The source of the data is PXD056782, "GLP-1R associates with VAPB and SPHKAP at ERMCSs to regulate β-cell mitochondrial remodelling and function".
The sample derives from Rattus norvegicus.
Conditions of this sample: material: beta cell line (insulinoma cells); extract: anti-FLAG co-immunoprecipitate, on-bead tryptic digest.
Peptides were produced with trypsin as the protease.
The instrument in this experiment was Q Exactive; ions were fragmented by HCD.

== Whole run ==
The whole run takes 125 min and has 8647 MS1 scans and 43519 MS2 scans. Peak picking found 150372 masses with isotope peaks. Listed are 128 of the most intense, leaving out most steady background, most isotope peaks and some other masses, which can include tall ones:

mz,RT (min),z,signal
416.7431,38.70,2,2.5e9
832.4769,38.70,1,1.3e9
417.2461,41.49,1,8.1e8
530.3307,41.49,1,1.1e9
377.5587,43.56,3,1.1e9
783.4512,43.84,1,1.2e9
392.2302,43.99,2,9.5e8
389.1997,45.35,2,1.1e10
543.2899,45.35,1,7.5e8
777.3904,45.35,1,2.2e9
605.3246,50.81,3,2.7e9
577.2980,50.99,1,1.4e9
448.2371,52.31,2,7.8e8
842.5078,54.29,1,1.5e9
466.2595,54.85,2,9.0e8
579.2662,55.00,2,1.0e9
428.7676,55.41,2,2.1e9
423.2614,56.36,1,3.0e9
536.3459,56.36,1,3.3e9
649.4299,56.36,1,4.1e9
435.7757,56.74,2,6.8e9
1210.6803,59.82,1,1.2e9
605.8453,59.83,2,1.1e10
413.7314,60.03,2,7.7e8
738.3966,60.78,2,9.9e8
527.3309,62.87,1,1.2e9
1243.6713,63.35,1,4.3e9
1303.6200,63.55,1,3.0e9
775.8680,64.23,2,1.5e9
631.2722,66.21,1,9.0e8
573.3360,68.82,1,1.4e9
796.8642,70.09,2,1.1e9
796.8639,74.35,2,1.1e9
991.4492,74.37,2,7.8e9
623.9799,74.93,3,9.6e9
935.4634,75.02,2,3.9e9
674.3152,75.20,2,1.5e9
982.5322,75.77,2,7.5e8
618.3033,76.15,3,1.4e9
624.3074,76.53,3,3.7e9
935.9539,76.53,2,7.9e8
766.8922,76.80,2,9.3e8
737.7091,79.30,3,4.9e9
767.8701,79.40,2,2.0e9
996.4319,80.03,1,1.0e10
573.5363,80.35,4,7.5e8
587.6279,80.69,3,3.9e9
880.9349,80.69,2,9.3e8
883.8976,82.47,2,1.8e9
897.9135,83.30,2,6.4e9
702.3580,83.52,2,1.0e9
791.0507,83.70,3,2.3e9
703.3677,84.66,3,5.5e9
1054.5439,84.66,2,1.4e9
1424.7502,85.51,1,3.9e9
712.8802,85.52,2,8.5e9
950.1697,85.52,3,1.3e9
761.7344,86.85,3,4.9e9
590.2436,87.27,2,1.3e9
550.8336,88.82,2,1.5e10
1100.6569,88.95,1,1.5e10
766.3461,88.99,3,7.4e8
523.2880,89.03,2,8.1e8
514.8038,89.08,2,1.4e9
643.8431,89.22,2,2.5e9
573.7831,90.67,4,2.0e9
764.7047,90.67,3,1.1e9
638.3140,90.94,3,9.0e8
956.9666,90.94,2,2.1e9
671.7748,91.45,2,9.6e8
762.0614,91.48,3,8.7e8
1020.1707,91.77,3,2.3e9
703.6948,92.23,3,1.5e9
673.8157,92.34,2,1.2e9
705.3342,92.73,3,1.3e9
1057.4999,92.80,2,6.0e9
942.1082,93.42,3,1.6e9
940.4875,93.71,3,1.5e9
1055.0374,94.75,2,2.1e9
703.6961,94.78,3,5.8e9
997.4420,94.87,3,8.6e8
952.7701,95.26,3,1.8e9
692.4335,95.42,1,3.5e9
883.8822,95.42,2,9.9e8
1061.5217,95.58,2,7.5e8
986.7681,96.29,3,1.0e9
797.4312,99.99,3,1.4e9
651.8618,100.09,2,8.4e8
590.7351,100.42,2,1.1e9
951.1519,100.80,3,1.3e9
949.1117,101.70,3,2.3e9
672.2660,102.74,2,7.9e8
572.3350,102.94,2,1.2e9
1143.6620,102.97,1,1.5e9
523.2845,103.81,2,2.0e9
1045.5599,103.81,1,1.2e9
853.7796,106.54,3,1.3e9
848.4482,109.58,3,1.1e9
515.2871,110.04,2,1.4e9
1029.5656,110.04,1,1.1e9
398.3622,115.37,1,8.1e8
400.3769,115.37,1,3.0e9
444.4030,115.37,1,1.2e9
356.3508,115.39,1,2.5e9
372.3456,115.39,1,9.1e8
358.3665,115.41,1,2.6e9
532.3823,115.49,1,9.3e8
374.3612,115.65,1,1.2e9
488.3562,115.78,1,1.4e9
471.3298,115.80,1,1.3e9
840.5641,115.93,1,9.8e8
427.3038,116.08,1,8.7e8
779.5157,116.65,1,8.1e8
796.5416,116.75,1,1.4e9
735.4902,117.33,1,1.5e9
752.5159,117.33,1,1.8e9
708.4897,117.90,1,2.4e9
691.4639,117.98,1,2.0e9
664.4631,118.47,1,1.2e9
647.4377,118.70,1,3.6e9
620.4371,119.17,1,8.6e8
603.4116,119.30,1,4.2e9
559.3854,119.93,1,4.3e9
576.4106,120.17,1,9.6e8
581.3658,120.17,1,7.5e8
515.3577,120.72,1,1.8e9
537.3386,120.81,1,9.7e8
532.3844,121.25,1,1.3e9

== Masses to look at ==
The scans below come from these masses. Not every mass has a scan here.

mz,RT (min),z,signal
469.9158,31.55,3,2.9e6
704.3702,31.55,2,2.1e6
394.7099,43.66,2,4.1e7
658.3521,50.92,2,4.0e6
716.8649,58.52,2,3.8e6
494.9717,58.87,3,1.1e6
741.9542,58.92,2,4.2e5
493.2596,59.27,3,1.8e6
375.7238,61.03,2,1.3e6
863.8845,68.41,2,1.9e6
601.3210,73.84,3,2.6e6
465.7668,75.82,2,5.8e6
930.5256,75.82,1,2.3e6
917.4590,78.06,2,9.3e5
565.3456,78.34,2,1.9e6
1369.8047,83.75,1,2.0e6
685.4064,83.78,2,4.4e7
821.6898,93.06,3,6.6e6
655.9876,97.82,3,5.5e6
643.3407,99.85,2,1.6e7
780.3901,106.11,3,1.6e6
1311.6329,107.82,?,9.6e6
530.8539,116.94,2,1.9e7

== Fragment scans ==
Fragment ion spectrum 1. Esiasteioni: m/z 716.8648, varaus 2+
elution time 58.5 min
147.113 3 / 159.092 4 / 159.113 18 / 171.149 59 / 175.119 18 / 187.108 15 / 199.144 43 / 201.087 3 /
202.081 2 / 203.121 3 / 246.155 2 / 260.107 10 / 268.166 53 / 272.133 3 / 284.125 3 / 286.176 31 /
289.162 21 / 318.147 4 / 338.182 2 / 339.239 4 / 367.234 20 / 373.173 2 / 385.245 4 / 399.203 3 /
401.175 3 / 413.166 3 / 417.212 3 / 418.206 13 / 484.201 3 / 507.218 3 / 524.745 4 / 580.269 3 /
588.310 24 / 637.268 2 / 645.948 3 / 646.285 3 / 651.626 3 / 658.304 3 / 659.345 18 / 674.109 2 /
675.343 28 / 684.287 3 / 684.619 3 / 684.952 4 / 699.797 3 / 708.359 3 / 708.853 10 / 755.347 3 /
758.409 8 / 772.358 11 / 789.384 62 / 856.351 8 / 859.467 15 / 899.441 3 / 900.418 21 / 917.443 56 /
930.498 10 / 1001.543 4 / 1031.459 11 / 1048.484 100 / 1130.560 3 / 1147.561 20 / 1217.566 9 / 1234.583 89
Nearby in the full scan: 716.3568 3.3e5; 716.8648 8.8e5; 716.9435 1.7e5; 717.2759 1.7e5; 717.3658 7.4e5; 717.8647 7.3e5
Labelled peaks:
175.119	y1
289.162	y2
418.206	y3
588.310	y5
675.343	y6
789.384	y7
917.443	y8
1048.484	y9
524.745	y9 2+
1147.561	y10
1234.583	y11
199.144	b2
286.176	b3
385.245	b4
272.133	y2-NH3
401.175	y3-NH3
772.358	y7-NH3
899.441	y8-H2O
900.418	y8-NH3
1031.459	y9-NH3
1217.566	y11-NH3
268.166	b3-H2O
367.234	b4-H2O
171.149	a2
159.113	internal VS-CO
187.108	internal VS
202.081	internal NS
260.107	internal MQ
318.147	internal SVM
Proposed peptide: VVSVMQNSGLENR
Est. probability: 0.99

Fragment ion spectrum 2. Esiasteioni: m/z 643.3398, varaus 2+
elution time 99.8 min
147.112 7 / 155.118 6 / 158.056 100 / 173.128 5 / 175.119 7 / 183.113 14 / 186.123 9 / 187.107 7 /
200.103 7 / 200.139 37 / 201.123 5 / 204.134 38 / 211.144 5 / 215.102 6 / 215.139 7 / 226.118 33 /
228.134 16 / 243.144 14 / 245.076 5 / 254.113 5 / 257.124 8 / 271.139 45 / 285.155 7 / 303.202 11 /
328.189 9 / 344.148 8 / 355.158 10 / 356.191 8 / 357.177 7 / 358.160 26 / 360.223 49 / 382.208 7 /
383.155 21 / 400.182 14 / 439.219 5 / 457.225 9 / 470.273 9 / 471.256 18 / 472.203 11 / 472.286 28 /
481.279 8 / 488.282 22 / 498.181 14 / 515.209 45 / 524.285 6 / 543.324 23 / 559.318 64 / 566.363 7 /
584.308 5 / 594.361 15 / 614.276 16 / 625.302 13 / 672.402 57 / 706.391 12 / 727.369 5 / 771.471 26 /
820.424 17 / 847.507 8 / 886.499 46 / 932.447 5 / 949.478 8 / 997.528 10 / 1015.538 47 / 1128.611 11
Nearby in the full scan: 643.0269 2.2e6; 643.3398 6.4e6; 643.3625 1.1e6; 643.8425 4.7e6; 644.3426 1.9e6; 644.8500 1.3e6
Labelled peaks:
147.112	y1
204.134	y2
303.202	y3
360.223	y4
488.282	y5
559.318	y6
672.402	y7
771.471	y8
886.499	y9
1015.538	y10
158.056	b1
271.139	b2
400.182	b3
515.209	b4
614.276	b5
186.123	y2-H2O
187.107	y2-NH3
471.256	y5-NH3
328.189	y7-NH3 2+
997.528	y10-H2O
254.113	b2-NH3
383.155	b3-NH3
498.181	b4-NH3
243.144	a2
200.103	internal AQ
215.102	internal DV
245.076	internal ED
257.124	internal AQG
285.155	internal QGV
356.191	internal AQGV
358.160	internal IED
457.225	internal IEDV
Proposed peptide: [+43.0058]-NIEDVIAQGVGK
Est. probability: 0.80
Other contenders: something else (confidence 0.20)

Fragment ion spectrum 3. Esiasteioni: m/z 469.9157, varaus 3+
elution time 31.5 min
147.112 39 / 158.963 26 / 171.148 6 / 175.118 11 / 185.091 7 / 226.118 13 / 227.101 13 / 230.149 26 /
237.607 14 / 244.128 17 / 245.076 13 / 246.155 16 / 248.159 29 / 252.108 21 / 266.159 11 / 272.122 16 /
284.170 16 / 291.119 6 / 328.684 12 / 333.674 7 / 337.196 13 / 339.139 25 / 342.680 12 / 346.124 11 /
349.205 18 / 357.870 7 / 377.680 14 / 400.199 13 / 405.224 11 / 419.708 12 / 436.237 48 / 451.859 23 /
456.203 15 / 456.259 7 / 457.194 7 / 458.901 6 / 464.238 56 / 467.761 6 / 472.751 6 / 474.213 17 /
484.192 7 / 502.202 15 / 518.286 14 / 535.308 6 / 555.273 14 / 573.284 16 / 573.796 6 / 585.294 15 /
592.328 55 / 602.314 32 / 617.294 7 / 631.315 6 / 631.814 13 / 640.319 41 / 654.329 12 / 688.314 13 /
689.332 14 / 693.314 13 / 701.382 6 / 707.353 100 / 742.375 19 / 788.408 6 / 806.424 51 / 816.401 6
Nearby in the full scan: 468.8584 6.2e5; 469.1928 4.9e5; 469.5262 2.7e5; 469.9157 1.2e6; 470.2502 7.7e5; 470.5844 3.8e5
Labelled peaks:
147.112	y1
248.159	y2
349.205	y3
436.237	y4
535.308	y5
592.328	y6
707.353	y7
806.424	y8
467.761	y9 2+
518.286	y10 2+
640.319	y12 2+
244.128	b2
474.213	b4
602.314	b5
701.382	b6
816.401	b7
631.315	b12 2+
230.149	y2-H2O
788.408	y8-H2O
573.796	y11-H2O 2+
226.118	b2-H2O
227.101	b2-NH3
456.203	b4-H2O
457.194	b4-NH3
342.680	b6-NH3 2+
464.238	precursor-NH3 3+
245.076	internal DE
272.122	internal VDG
346.124	internal DET
Proposed peptide: KDETKVDGVSTTK
Est. probability: 0.99

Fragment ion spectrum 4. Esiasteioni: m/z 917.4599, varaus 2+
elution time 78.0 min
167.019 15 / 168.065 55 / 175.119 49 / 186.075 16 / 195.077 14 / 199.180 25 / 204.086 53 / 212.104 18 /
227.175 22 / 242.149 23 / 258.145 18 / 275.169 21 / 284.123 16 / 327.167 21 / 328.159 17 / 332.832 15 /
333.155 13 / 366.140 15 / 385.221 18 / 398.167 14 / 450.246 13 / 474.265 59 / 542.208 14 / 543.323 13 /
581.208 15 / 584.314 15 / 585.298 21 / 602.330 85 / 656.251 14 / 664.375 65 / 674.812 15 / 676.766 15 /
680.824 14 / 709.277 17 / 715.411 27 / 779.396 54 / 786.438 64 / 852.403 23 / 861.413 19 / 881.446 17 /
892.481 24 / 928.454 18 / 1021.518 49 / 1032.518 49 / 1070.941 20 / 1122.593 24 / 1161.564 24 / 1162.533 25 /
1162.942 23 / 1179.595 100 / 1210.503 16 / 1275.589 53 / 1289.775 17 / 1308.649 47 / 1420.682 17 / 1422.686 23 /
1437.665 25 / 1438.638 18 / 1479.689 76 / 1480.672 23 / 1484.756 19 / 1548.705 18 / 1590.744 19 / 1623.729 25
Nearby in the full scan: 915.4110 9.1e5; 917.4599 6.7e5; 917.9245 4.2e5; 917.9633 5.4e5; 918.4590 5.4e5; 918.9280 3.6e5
Labelled peaks:
275.169	y2
474.265	y4
602.330	y5
715.411	y6
786.438	y7
1032.518	y9
1161.564	y10
1275.589	y11
1422.686	y12
1479.689	y13
227.175	b2
258.145	y2-NH3
385.221	y3-H2O
585.298	y5-NH3
1590.744	y14-NH3
852.403	y15-NH3 2+
199.180	a2
328.159	internal QAQ
333.155	internal QGF
Proposed peptide: LLQGFNEDMAIQAQQK
Est. probability: 0.99

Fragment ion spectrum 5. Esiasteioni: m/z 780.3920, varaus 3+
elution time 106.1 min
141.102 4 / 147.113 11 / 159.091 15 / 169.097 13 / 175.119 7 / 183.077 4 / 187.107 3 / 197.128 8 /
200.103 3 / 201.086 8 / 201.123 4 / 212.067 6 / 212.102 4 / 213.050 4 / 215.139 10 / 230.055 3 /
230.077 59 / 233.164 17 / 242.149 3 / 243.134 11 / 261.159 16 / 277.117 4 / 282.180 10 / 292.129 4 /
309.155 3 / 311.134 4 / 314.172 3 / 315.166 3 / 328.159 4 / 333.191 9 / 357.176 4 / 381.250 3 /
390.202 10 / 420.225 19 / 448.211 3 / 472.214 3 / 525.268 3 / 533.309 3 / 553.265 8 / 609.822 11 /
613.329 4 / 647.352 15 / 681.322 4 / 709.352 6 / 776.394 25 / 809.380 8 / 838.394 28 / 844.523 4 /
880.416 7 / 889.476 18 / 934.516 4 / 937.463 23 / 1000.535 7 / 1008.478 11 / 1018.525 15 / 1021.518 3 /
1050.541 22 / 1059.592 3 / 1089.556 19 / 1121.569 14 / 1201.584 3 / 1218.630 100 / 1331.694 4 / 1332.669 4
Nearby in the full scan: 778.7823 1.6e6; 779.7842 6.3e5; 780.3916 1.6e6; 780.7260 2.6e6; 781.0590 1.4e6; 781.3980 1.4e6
Labelled peaks:
147.113	y1
333.191	y2
420.225	y3
533.309	y4
647.352	y5
776.394	y6
889.476	y7
1018.525	y8
1089.556	y9
1331.694	y11
261.159	b2
390.202	b3
553.265	b4
681.322	b5
809.380	b6
880.416	b7
1008.478	b8
1121.569	b9
1201.584	y10-NH3
233.164	a2
525.268	a4
314.172	internal LEA
315.166	internal NLS
328.159	internal QQA
357.176	internal IEN
159.091	imm(W)
Proposed peptide: LFEYQQAQLEAEIENLSWK
Est. probability: 0.99

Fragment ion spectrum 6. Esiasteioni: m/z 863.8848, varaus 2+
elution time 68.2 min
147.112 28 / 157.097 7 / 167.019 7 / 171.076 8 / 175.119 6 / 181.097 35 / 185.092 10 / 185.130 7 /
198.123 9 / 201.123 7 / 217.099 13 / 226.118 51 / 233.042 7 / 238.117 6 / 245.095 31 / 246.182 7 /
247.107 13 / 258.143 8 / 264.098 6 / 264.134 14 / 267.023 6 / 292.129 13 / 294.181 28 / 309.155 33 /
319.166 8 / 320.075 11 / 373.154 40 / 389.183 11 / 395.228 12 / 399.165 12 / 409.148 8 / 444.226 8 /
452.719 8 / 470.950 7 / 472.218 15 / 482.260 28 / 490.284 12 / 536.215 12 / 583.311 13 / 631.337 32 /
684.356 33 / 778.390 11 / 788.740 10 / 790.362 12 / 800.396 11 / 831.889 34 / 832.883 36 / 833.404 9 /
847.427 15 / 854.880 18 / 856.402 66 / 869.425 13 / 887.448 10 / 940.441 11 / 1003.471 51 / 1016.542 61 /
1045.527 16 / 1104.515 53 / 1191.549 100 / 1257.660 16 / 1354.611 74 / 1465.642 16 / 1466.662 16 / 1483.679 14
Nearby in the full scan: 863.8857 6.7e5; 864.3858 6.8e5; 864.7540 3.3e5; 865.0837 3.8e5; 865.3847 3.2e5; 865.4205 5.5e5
Labelled peaks:
147.112	y1
294.181	y2
395.228	y3
482.260	y4
583.311	y5
684.356	y6
856.402	y8
1003.471	y9
1104.515	y10
1191.549	y11
1354.611	y12
790.362	y14 2+
245.095	b2
373.154	b3
536.215	b4
1465.642	y13-NH3
181.097	b2-CH4SO
309.155	b3-CH4SO
472.218	b4-CH4SO
217.099	a2
831.889	precursor-CH4SO 2+
854.880	precursor-H2O 2+
198.123	internal PQ-CO
226.118	internal PQ
264.134	internal QY-CO
292.129	internal QY
389.183	internal PQY
Proposed peptide: M[+15.9949]PQYSTFGDTTSTFK
Est. probability: 0.99

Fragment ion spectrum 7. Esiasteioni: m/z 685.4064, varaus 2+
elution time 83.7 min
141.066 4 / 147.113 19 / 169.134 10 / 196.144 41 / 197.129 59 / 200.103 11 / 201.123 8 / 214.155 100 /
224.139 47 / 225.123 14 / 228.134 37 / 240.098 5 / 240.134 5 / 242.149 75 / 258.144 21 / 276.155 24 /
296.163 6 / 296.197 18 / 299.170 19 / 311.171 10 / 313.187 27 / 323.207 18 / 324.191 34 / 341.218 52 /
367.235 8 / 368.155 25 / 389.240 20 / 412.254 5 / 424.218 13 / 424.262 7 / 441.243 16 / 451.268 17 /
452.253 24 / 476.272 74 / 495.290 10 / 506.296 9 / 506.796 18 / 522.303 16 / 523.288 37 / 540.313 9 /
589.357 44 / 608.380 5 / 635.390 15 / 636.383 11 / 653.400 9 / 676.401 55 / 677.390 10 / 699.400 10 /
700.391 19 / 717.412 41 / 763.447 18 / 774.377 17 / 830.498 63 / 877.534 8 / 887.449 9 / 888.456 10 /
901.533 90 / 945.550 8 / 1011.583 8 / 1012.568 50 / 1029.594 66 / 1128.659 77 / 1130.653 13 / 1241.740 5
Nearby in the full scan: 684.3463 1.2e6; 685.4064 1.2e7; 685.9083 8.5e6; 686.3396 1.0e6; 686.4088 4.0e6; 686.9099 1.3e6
Labelled peaks:
147.113	y1
276.155	y2
389.240	y3
476.272	y4
589.357	y5
717.412	y6
830.498	y7
901.533	y8
451.268	y8 2+
1029.594	y9
1128.659	y10
1241.740	y11
242.149	b2
341.218	b3
540.313	b5
653.400	b6
258.144	y2-H2O
699.400	y6-H2O
700.391	y6-NH3
1011.583	y9-H2O
1012.568	y9-NH3
506.296	y9-H2O 2+
224.139	b2-H2O
225.123	b2-NH3
323.207	b3-H2O
324.191	b3-NH3
452.253	b4-NH3
522.303	b5-H2O
523.288	b5-NH3
635.390	b6-H2O
763.447	b7-H2O
214.155	a2
676.401	precursor-H2O 2+
200.103	internal QA
201.123	internal IS
228.134	internal VQ
299.170	internal VQA
313.187	internal QAL
412.254	internal LVQA
441.243	internal QALQ
Proposed peptide: QLVQALQISLEK
Est. probability: 0.99

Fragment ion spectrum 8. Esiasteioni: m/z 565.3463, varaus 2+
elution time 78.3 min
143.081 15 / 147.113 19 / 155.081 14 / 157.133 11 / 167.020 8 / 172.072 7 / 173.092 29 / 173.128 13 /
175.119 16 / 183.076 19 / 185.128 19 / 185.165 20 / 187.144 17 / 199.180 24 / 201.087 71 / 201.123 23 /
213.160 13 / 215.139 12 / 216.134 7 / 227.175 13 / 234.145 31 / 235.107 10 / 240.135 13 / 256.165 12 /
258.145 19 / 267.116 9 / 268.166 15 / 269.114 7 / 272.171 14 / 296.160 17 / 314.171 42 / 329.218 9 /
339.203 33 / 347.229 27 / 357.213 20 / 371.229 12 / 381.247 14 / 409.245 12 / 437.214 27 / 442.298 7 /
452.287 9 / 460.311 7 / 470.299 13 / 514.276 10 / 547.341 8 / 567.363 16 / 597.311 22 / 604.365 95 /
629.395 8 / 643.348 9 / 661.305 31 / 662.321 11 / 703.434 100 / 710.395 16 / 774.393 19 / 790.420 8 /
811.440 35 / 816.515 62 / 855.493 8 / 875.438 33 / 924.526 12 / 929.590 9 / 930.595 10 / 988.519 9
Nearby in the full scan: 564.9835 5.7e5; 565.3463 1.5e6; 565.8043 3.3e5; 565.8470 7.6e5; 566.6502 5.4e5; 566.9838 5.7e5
Labelled peaks:
147.113	y1
234.145	y2
347.229	y3
460.311	y4
547.341	y5
604.365	y6
703.434	y7
816.515	y8
201.087	b2
314.171	b3
216.134	y2-H2O
329.218	y3-H2O
442.298	y4-H2O
183.076	b2-H2O
296.160	b3-H2O
409.245	b4-H2O
173.092	a2
157.133	internal AI-CO
173.128	internal SI-CO
185.128	internal AI
185.165	internal IV-CO
199.180	internal II-CO
201.123	internal SI
213.160	internal IV
227.175	internal II
240.135	internal GSI-H2O
258.145	internal GSI
357.213	internal IVGS
371.229	internal GSII
Proposed peptide: EAIIVGSIISK
Est. probability: 0.99

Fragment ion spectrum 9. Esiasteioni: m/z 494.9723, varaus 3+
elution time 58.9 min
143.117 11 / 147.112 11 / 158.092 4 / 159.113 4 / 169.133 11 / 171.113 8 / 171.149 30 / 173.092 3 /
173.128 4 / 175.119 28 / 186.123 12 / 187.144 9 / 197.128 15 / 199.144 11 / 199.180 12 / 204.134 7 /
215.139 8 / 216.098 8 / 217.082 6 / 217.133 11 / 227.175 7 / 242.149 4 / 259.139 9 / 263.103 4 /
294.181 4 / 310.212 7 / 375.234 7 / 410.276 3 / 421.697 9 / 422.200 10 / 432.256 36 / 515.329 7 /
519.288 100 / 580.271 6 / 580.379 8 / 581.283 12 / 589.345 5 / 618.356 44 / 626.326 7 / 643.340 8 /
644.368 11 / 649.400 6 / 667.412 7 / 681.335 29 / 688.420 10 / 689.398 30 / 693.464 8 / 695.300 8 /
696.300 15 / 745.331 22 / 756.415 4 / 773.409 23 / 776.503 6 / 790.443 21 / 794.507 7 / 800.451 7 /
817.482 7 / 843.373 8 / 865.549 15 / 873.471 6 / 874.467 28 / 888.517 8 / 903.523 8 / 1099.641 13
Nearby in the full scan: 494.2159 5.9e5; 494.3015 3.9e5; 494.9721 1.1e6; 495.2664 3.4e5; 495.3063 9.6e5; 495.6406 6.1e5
Labelled peaks:
175.119	y1
375.234	y3
432.256	y4
519.288	y5
618.356	y6
689.398	y7
790.443	y8
903.523	y9
1099.641	y11
199.144	b2
580.379	b6
693.464	b7
794.507	b8
865.549	b9
158.092	y1-NH3
259.139	y2-NH3
773.409	y8-NH3
776.503	b8-H2O
171.149	a2
143.117	internal AV-CO
169.133	internal PV-CO
171.113	internal AV
173.092	internal TA
186.123	internal GK
187.144	internal LT-CO
197.128	internal PV
215.139	internal LT
310.212	internal PVL
Proposed peptide: VVGKPVLTAVSGVTR
Est. probability: 0.99

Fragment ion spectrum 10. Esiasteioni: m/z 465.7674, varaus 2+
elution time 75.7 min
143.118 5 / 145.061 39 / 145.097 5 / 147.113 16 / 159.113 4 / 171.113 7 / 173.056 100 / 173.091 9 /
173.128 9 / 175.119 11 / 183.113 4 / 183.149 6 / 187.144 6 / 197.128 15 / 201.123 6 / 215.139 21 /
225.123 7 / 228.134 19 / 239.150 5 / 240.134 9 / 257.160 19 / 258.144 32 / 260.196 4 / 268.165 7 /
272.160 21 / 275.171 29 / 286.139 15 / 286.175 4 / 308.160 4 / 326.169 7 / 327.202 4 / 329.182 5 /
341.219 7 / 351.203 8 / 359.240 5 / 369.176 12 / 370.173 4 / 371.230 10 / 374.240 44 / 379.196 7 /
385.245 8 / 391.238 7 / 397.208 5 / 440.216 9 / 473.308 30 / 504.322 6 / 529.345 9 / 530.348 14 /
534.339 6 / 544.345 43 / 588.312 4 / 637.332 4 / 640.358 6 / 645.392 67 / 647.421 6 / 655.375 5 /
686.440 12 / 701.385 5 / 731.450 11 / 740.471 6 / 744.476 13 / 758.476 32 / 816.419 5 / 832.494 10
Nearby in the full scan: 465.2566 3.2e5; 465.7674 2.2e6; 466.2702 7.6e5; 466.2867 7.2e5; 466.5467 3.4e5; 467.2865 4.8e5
Labelled peaks:
147.113	y1
275.171	y2
374.240	y3
473.308	y4
544.345	y5
645.392	y6
758.476	y7
173.056	b1
286.139	b2
257.160	y2-H2O
740.471	y7-H2O
371.230	y7-NH3 2+
369.176	b3-H2O
440.216	b4-H2O
145.061	a1
258.144	a2
143.118	internal AV-CO
145.097	internal TA-CO
171.113	internal AV
173.091	internal TA
187.144	internal LT-CO
197.128	internal LT-H2O
215.139	internal LT
228.134	internal VQ
268.165	internal LTA-H2O
272.160	internal TAV
286.175	internal LTA
327.202	internal VVQ
385.245	internal LTAV
Proposed peptide: [+43.0058]-ELTAVVQK
Est. probability: 0.90

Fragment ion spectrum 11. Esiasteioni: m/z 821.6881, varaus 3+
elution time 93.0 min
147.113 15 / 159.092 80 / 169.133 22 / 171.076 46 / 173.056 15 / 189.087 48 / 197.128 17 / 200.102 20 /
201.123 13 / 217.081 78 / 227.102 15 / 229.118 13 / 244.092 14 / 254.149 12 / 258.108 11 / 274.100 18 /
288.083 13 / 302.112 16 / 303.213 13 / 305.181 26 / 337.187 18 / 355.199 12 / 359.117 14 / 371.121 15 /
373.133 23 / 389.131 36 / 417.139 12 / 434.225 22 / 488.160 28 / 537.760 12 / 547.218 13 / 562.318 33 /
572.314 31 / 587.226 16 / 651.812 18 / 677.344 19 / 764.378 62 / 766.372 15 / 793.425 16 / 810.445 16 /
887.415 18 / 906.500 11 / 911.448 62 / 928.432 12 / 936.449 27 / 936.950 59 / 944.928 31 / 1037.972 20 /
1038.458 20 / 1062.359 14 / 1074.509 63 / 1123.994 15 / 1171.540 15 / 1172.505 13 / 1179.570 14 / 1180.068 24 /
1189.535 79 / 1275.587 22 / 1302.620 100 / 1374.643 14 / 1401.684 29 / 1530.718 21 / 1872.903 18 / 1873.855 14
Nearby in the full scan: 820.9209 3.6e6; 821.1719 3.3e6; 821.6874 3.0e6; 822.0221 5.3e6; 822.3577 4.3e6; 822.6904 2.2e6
Labelled peaks:
147.113	y1
305.181	y3
434.225	y4
562.318	y5
677.344	y6
764.378	y7
911.448	y8
1074.509	y9
537.760	y9 2+
1189.535	y10
1302.620	y11
651.812	y11 2+
1401.684	y12
1530.718	y13
887.415	y15 2+
944.928	y16 2+
1037.972	y17 2+
1123.994	y19 2+
217.081	b2
274.100	b3
389.131	b4
1062.359	b9
201.123	y2-NH3
1171.540	y10-H2O
1172.505	y10-NH3
371.121	b4-H2O
189.087	a2
173.056	internal DG
229.118	internal EV
244.092	internal DQ
258.108	internal QE
288.083	internal DGD
302.112	internal DW
359.117	internal DDQ
373.133	internal DQE
417.139	internal DWD
488.160	internal DDQE
159.092	imm(W)
Proposed peptide: TDGDWDDQEVLDYFSDKESAK
Est. probability: 0.99

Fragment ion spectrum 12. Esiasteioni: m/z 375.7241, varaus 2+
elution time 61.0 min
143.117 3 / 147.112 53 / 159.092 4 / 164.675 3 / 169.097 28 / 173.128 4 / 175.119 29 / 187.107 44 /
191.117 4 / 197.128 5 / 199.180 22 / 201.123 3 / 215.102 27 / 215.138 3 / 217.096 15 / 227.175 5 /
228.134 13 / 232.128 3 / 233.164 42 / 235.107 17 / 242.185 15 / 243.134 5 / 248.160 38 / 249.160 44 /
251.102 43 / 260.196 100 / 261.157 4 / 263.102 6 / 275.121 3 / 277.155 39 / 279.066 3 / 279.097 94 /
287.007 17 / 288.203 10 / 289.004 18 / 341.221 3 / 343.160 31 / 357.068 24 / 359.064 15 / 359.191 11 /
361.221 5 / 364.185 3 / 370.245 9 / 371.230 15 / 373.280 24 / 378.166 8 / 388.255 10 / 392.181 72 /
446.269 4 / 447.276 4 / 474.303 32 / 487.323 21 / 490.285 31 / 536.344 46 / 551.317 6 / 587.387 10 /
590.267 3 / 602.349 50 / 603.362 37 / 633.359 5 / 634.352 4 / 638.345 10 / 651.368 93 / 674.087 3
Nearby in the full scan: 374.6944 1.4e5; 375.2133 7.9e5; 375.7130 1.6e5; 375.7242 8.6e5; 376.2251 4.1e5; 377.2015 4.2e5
Labelled peaks: no ion series assigned
Proposed peptide: unidentified

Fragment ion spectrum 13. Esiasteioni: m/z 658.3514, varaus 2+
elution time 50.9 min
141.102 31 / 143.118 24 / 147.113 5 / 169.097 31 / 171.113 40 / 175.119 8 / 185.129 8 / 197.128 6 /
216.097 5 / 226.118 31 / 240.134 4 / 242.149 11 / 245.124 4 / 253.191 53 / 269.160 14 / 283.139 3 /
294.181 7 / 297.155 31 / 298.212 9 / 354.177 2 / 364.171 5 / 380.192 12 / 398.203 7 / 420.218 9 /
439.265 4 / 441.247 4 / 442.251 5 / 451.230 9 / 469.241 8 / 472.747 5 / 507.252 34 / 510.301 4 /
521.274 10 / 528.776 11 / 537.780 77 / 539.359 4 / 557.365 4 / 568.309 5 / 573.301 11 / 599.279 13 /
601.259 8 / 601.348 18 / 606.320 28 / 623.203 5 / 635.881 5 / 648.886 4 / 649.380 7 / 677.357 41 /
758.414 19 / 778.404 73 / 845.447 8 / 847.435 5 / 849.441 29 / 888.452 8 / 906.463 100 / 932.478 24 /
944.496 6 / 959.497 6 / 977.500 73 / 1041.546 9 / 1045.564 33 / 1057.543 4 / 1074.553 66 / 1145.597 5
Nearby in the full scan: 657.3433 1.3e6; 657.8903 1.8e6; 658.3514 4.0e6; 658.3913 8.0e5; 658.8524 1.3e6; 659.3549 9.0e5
Labelled peaks:
175.119	y1
420.218	y4
507.252	y5
606.320	y6
677.357	y7
778.404	y8
849.441	y9
906.463	y10
977.500	y11
1074.553	y12
537.780	y12 2+
1145.597	y13
573.301	y13 2+
171.113	b2
242.149	b3
245.124	y2-NH3
888.452	y10-H2O
959.497	y11-H2O
528.776	y12-H2O 2+
143.118	a2
141.102	internal AP-CO
169.097	internal AP
185.129	internal LA
226.118	internal PAG
240.134	internal APA
297.155	internal APAG
398.203	internal PAGAT
469.241	internal PAGATA
Proposed peptide: GLAPAGATAVSTGSR
Est. probability: 0.99

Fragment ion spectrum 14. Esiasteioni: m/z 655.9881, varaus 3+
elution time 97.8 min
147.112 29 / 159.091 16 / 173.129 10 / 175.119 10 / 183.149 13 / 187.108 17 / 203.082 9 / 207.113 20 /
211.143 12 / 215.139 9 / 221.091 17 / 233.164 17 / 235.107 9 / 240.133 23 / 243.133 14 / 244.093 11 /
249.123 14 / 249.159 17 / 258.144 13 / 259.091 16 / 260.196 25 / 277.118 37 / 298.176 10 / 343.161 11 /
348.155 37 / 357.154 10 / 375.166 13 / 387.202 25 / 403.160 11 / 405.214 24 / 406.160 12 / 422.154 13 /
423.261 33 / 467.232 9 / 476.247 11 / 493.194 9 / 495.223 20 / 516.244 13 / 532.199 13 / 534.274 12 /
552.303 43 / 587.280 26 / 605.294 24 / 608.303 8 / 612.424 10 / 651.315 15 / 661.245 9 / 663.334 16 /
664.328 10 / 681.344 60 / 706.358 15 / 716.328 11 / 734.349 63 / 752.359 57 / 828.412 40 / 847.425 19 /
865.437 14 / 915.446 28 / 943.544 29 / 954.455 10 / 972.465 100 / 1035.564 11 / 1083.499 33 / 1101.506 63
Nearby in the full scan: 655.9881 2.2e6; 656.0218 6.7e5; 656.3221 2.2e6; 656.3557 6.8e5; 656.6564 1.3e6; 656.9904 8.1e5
Labelled peaks:
147.112	y1
260.196	y2
423.261	y3
552.303	y4
681.344	y5
828.412	y6
915.446	y7
972.465	y8
1101.506	y9
258.144	b2
405.214	b3
605.294	b5
752.359	b6
865.437	b7
663.334	y5-H2O
954.455	y8-H2O
1083.499	y9-H2O
240.133	b2-H2O
387.202	b3-H2O
516.244	b4-H2O
587.280	b5-H2O
734.349	b6-H2O
847.425	b7-H2O
207.113	internal SF-CO
215.139	internal IE-CO
235.107	internal SF
243.133	internal IE
249.123	internal FE-CO
259.091	internal EE
277.118	internal FE
348.155	internal FEA
406.160	internal FEE
422.154	internal EEY
476.247	internal KFEA
493.194	internal SFEE
495.223	internal FEAF
Proposed peptide: EKFEAFIEGSFEEYLK
Est. probability: 0.99

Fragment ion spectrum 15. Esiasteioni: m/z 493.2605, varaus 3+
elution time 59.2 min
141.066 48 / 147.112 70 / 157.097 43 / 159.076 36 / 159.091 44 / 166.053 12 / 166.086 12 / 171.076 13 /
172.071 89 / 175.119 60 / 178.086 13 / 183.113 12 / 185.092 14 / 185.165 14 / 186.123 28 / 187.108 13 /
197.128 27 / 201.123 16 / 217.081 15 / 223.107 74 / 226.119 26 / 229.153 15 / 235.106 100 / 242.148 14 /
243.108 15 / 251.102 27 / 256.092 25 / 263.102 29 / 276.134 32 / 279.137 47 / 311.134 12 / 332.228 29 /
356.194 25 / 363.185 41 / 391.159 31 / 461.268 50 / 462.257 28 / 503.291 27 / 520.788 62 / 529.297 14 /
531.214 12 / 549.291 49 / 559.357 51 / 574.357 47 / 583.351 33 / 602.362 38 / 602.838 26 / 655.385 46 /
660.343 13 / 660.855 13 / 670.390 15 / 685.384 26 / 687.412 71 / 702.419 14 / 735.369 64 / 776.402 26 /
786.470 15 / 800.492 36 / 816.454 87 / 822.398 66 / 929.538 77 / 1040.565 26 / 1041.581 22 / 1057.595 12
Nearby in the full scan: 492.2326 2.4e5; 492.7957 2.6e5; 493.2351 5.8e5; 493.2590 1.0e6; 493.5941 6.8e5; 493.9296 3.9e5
Labelled peaks:
147.112	y1
332.228	y3
461.268	y4
574.357	y5
702.419	y6
816.454	y7
929.538	y8
1057.595	y9
529.297	y9 2+
602.838	y10 2+
660.343	y11 2+
159.076	b2
685.384	y6-NH3
1040.565	y9-NH3
520.788	y9-NH3 2+
141.066	b2-H2O
256.092	b3-H2O
531.214	b5-H2O
356.194	internal QLN
391.159	internal DFQ
Proposed peptide: GTDFQLNQLQ[+0.9840]GKK
Est. probability: 0.99

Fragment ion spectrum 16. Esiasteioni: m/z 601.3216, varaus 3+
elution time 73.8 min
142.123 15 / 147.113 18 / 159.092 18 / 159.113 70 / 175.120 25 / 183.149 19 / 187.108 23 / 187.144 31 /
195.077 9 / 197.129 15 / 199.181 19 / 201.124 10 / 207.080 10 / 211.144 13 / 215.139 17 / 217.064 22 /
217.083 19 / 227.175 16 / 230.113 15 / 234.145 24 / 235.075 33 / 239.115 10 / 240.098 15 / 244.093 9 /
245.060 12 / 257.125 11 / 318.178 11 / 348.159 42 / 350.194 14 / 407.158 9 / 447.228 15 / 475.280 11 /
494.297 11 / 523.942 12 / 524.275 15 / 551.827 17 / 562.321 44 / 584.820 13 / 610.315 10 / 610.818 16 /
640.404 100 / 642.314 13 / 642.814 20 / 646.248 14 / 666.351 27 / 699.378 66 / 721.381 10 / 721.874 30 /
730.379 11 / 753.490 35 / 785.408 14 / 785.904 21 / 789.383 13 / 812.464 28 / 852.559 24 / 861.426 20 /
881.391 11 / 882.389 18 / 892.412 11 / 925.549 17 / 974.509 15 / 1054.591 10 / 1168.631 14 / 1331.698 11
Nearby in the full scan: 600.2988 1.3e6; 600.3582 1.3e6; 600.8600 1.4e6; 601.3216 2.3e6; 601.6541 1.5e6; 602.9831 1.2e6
Labelled peaks:
147.113	y1
234.145	y2
562.321	y5
699.378	y6
350.194	y6 2+
812.464	y7
925.549	y8
1054.591	y9
1168.631	y10
584.820	y10 2+
1331.698	y11
666.351	y11 2+
730.379	y12 2+
215.139	b2
721.381	y12-H2O 2+
721.874	y12-NH3 2+
785.408	y13-H2O 2+
785.904	y13-NH3 2+
197.129	b2-H2O
187.144	a2
407.158	internal YNE
Proposed peptide: LTQQYNELLHSLQSK
Est. probability: 0.99

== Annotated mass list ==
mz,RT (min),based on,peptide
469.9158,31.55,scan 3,KDETKVDGVSTTK
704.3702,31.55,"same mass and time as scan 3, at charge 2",KDETKVDGVSTTK
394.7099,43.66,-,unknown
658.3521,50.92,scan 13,GLAPAGATAVSTGSR
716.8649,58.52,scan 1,VVSVMQNSGLENR
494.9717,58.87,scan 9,VVGKPVLTAVSGVTR
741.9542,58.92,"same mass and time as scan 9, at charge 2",VVGKPVLTAVSGVTR
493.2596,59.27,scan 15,GTDFQLNQLQ[+0.9840]GKK
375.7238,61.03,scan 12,unknown
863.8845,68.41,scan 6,M[+15.9949]PQYSTFGDTTSTFK
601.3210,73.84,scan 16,LTQQYNELLHSLQSK
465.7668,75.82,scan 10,[+43.0058]-ELTAVVQK
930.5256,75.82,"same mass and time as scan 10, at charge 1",[+43.0058]-ELTAVVQK
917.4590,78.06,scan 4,LLQGFNEDMAIQAQQK
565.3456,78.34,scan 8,EAIIVGSIISK
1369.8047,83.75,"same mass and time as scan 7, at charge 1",QLVQALQISLEK
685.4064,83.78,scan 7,QLVQALQISLEK
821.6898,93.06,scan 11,TDGDWDDQEVLDYFSDKESAK
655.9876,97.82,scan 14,EKFEAFIEGSFEEYLK
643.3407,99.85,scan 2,[+43.0058]-NIEDVIAQGVGK (uncertain)
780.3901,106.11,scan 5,LFEYQQAQLEAEIENLSWK
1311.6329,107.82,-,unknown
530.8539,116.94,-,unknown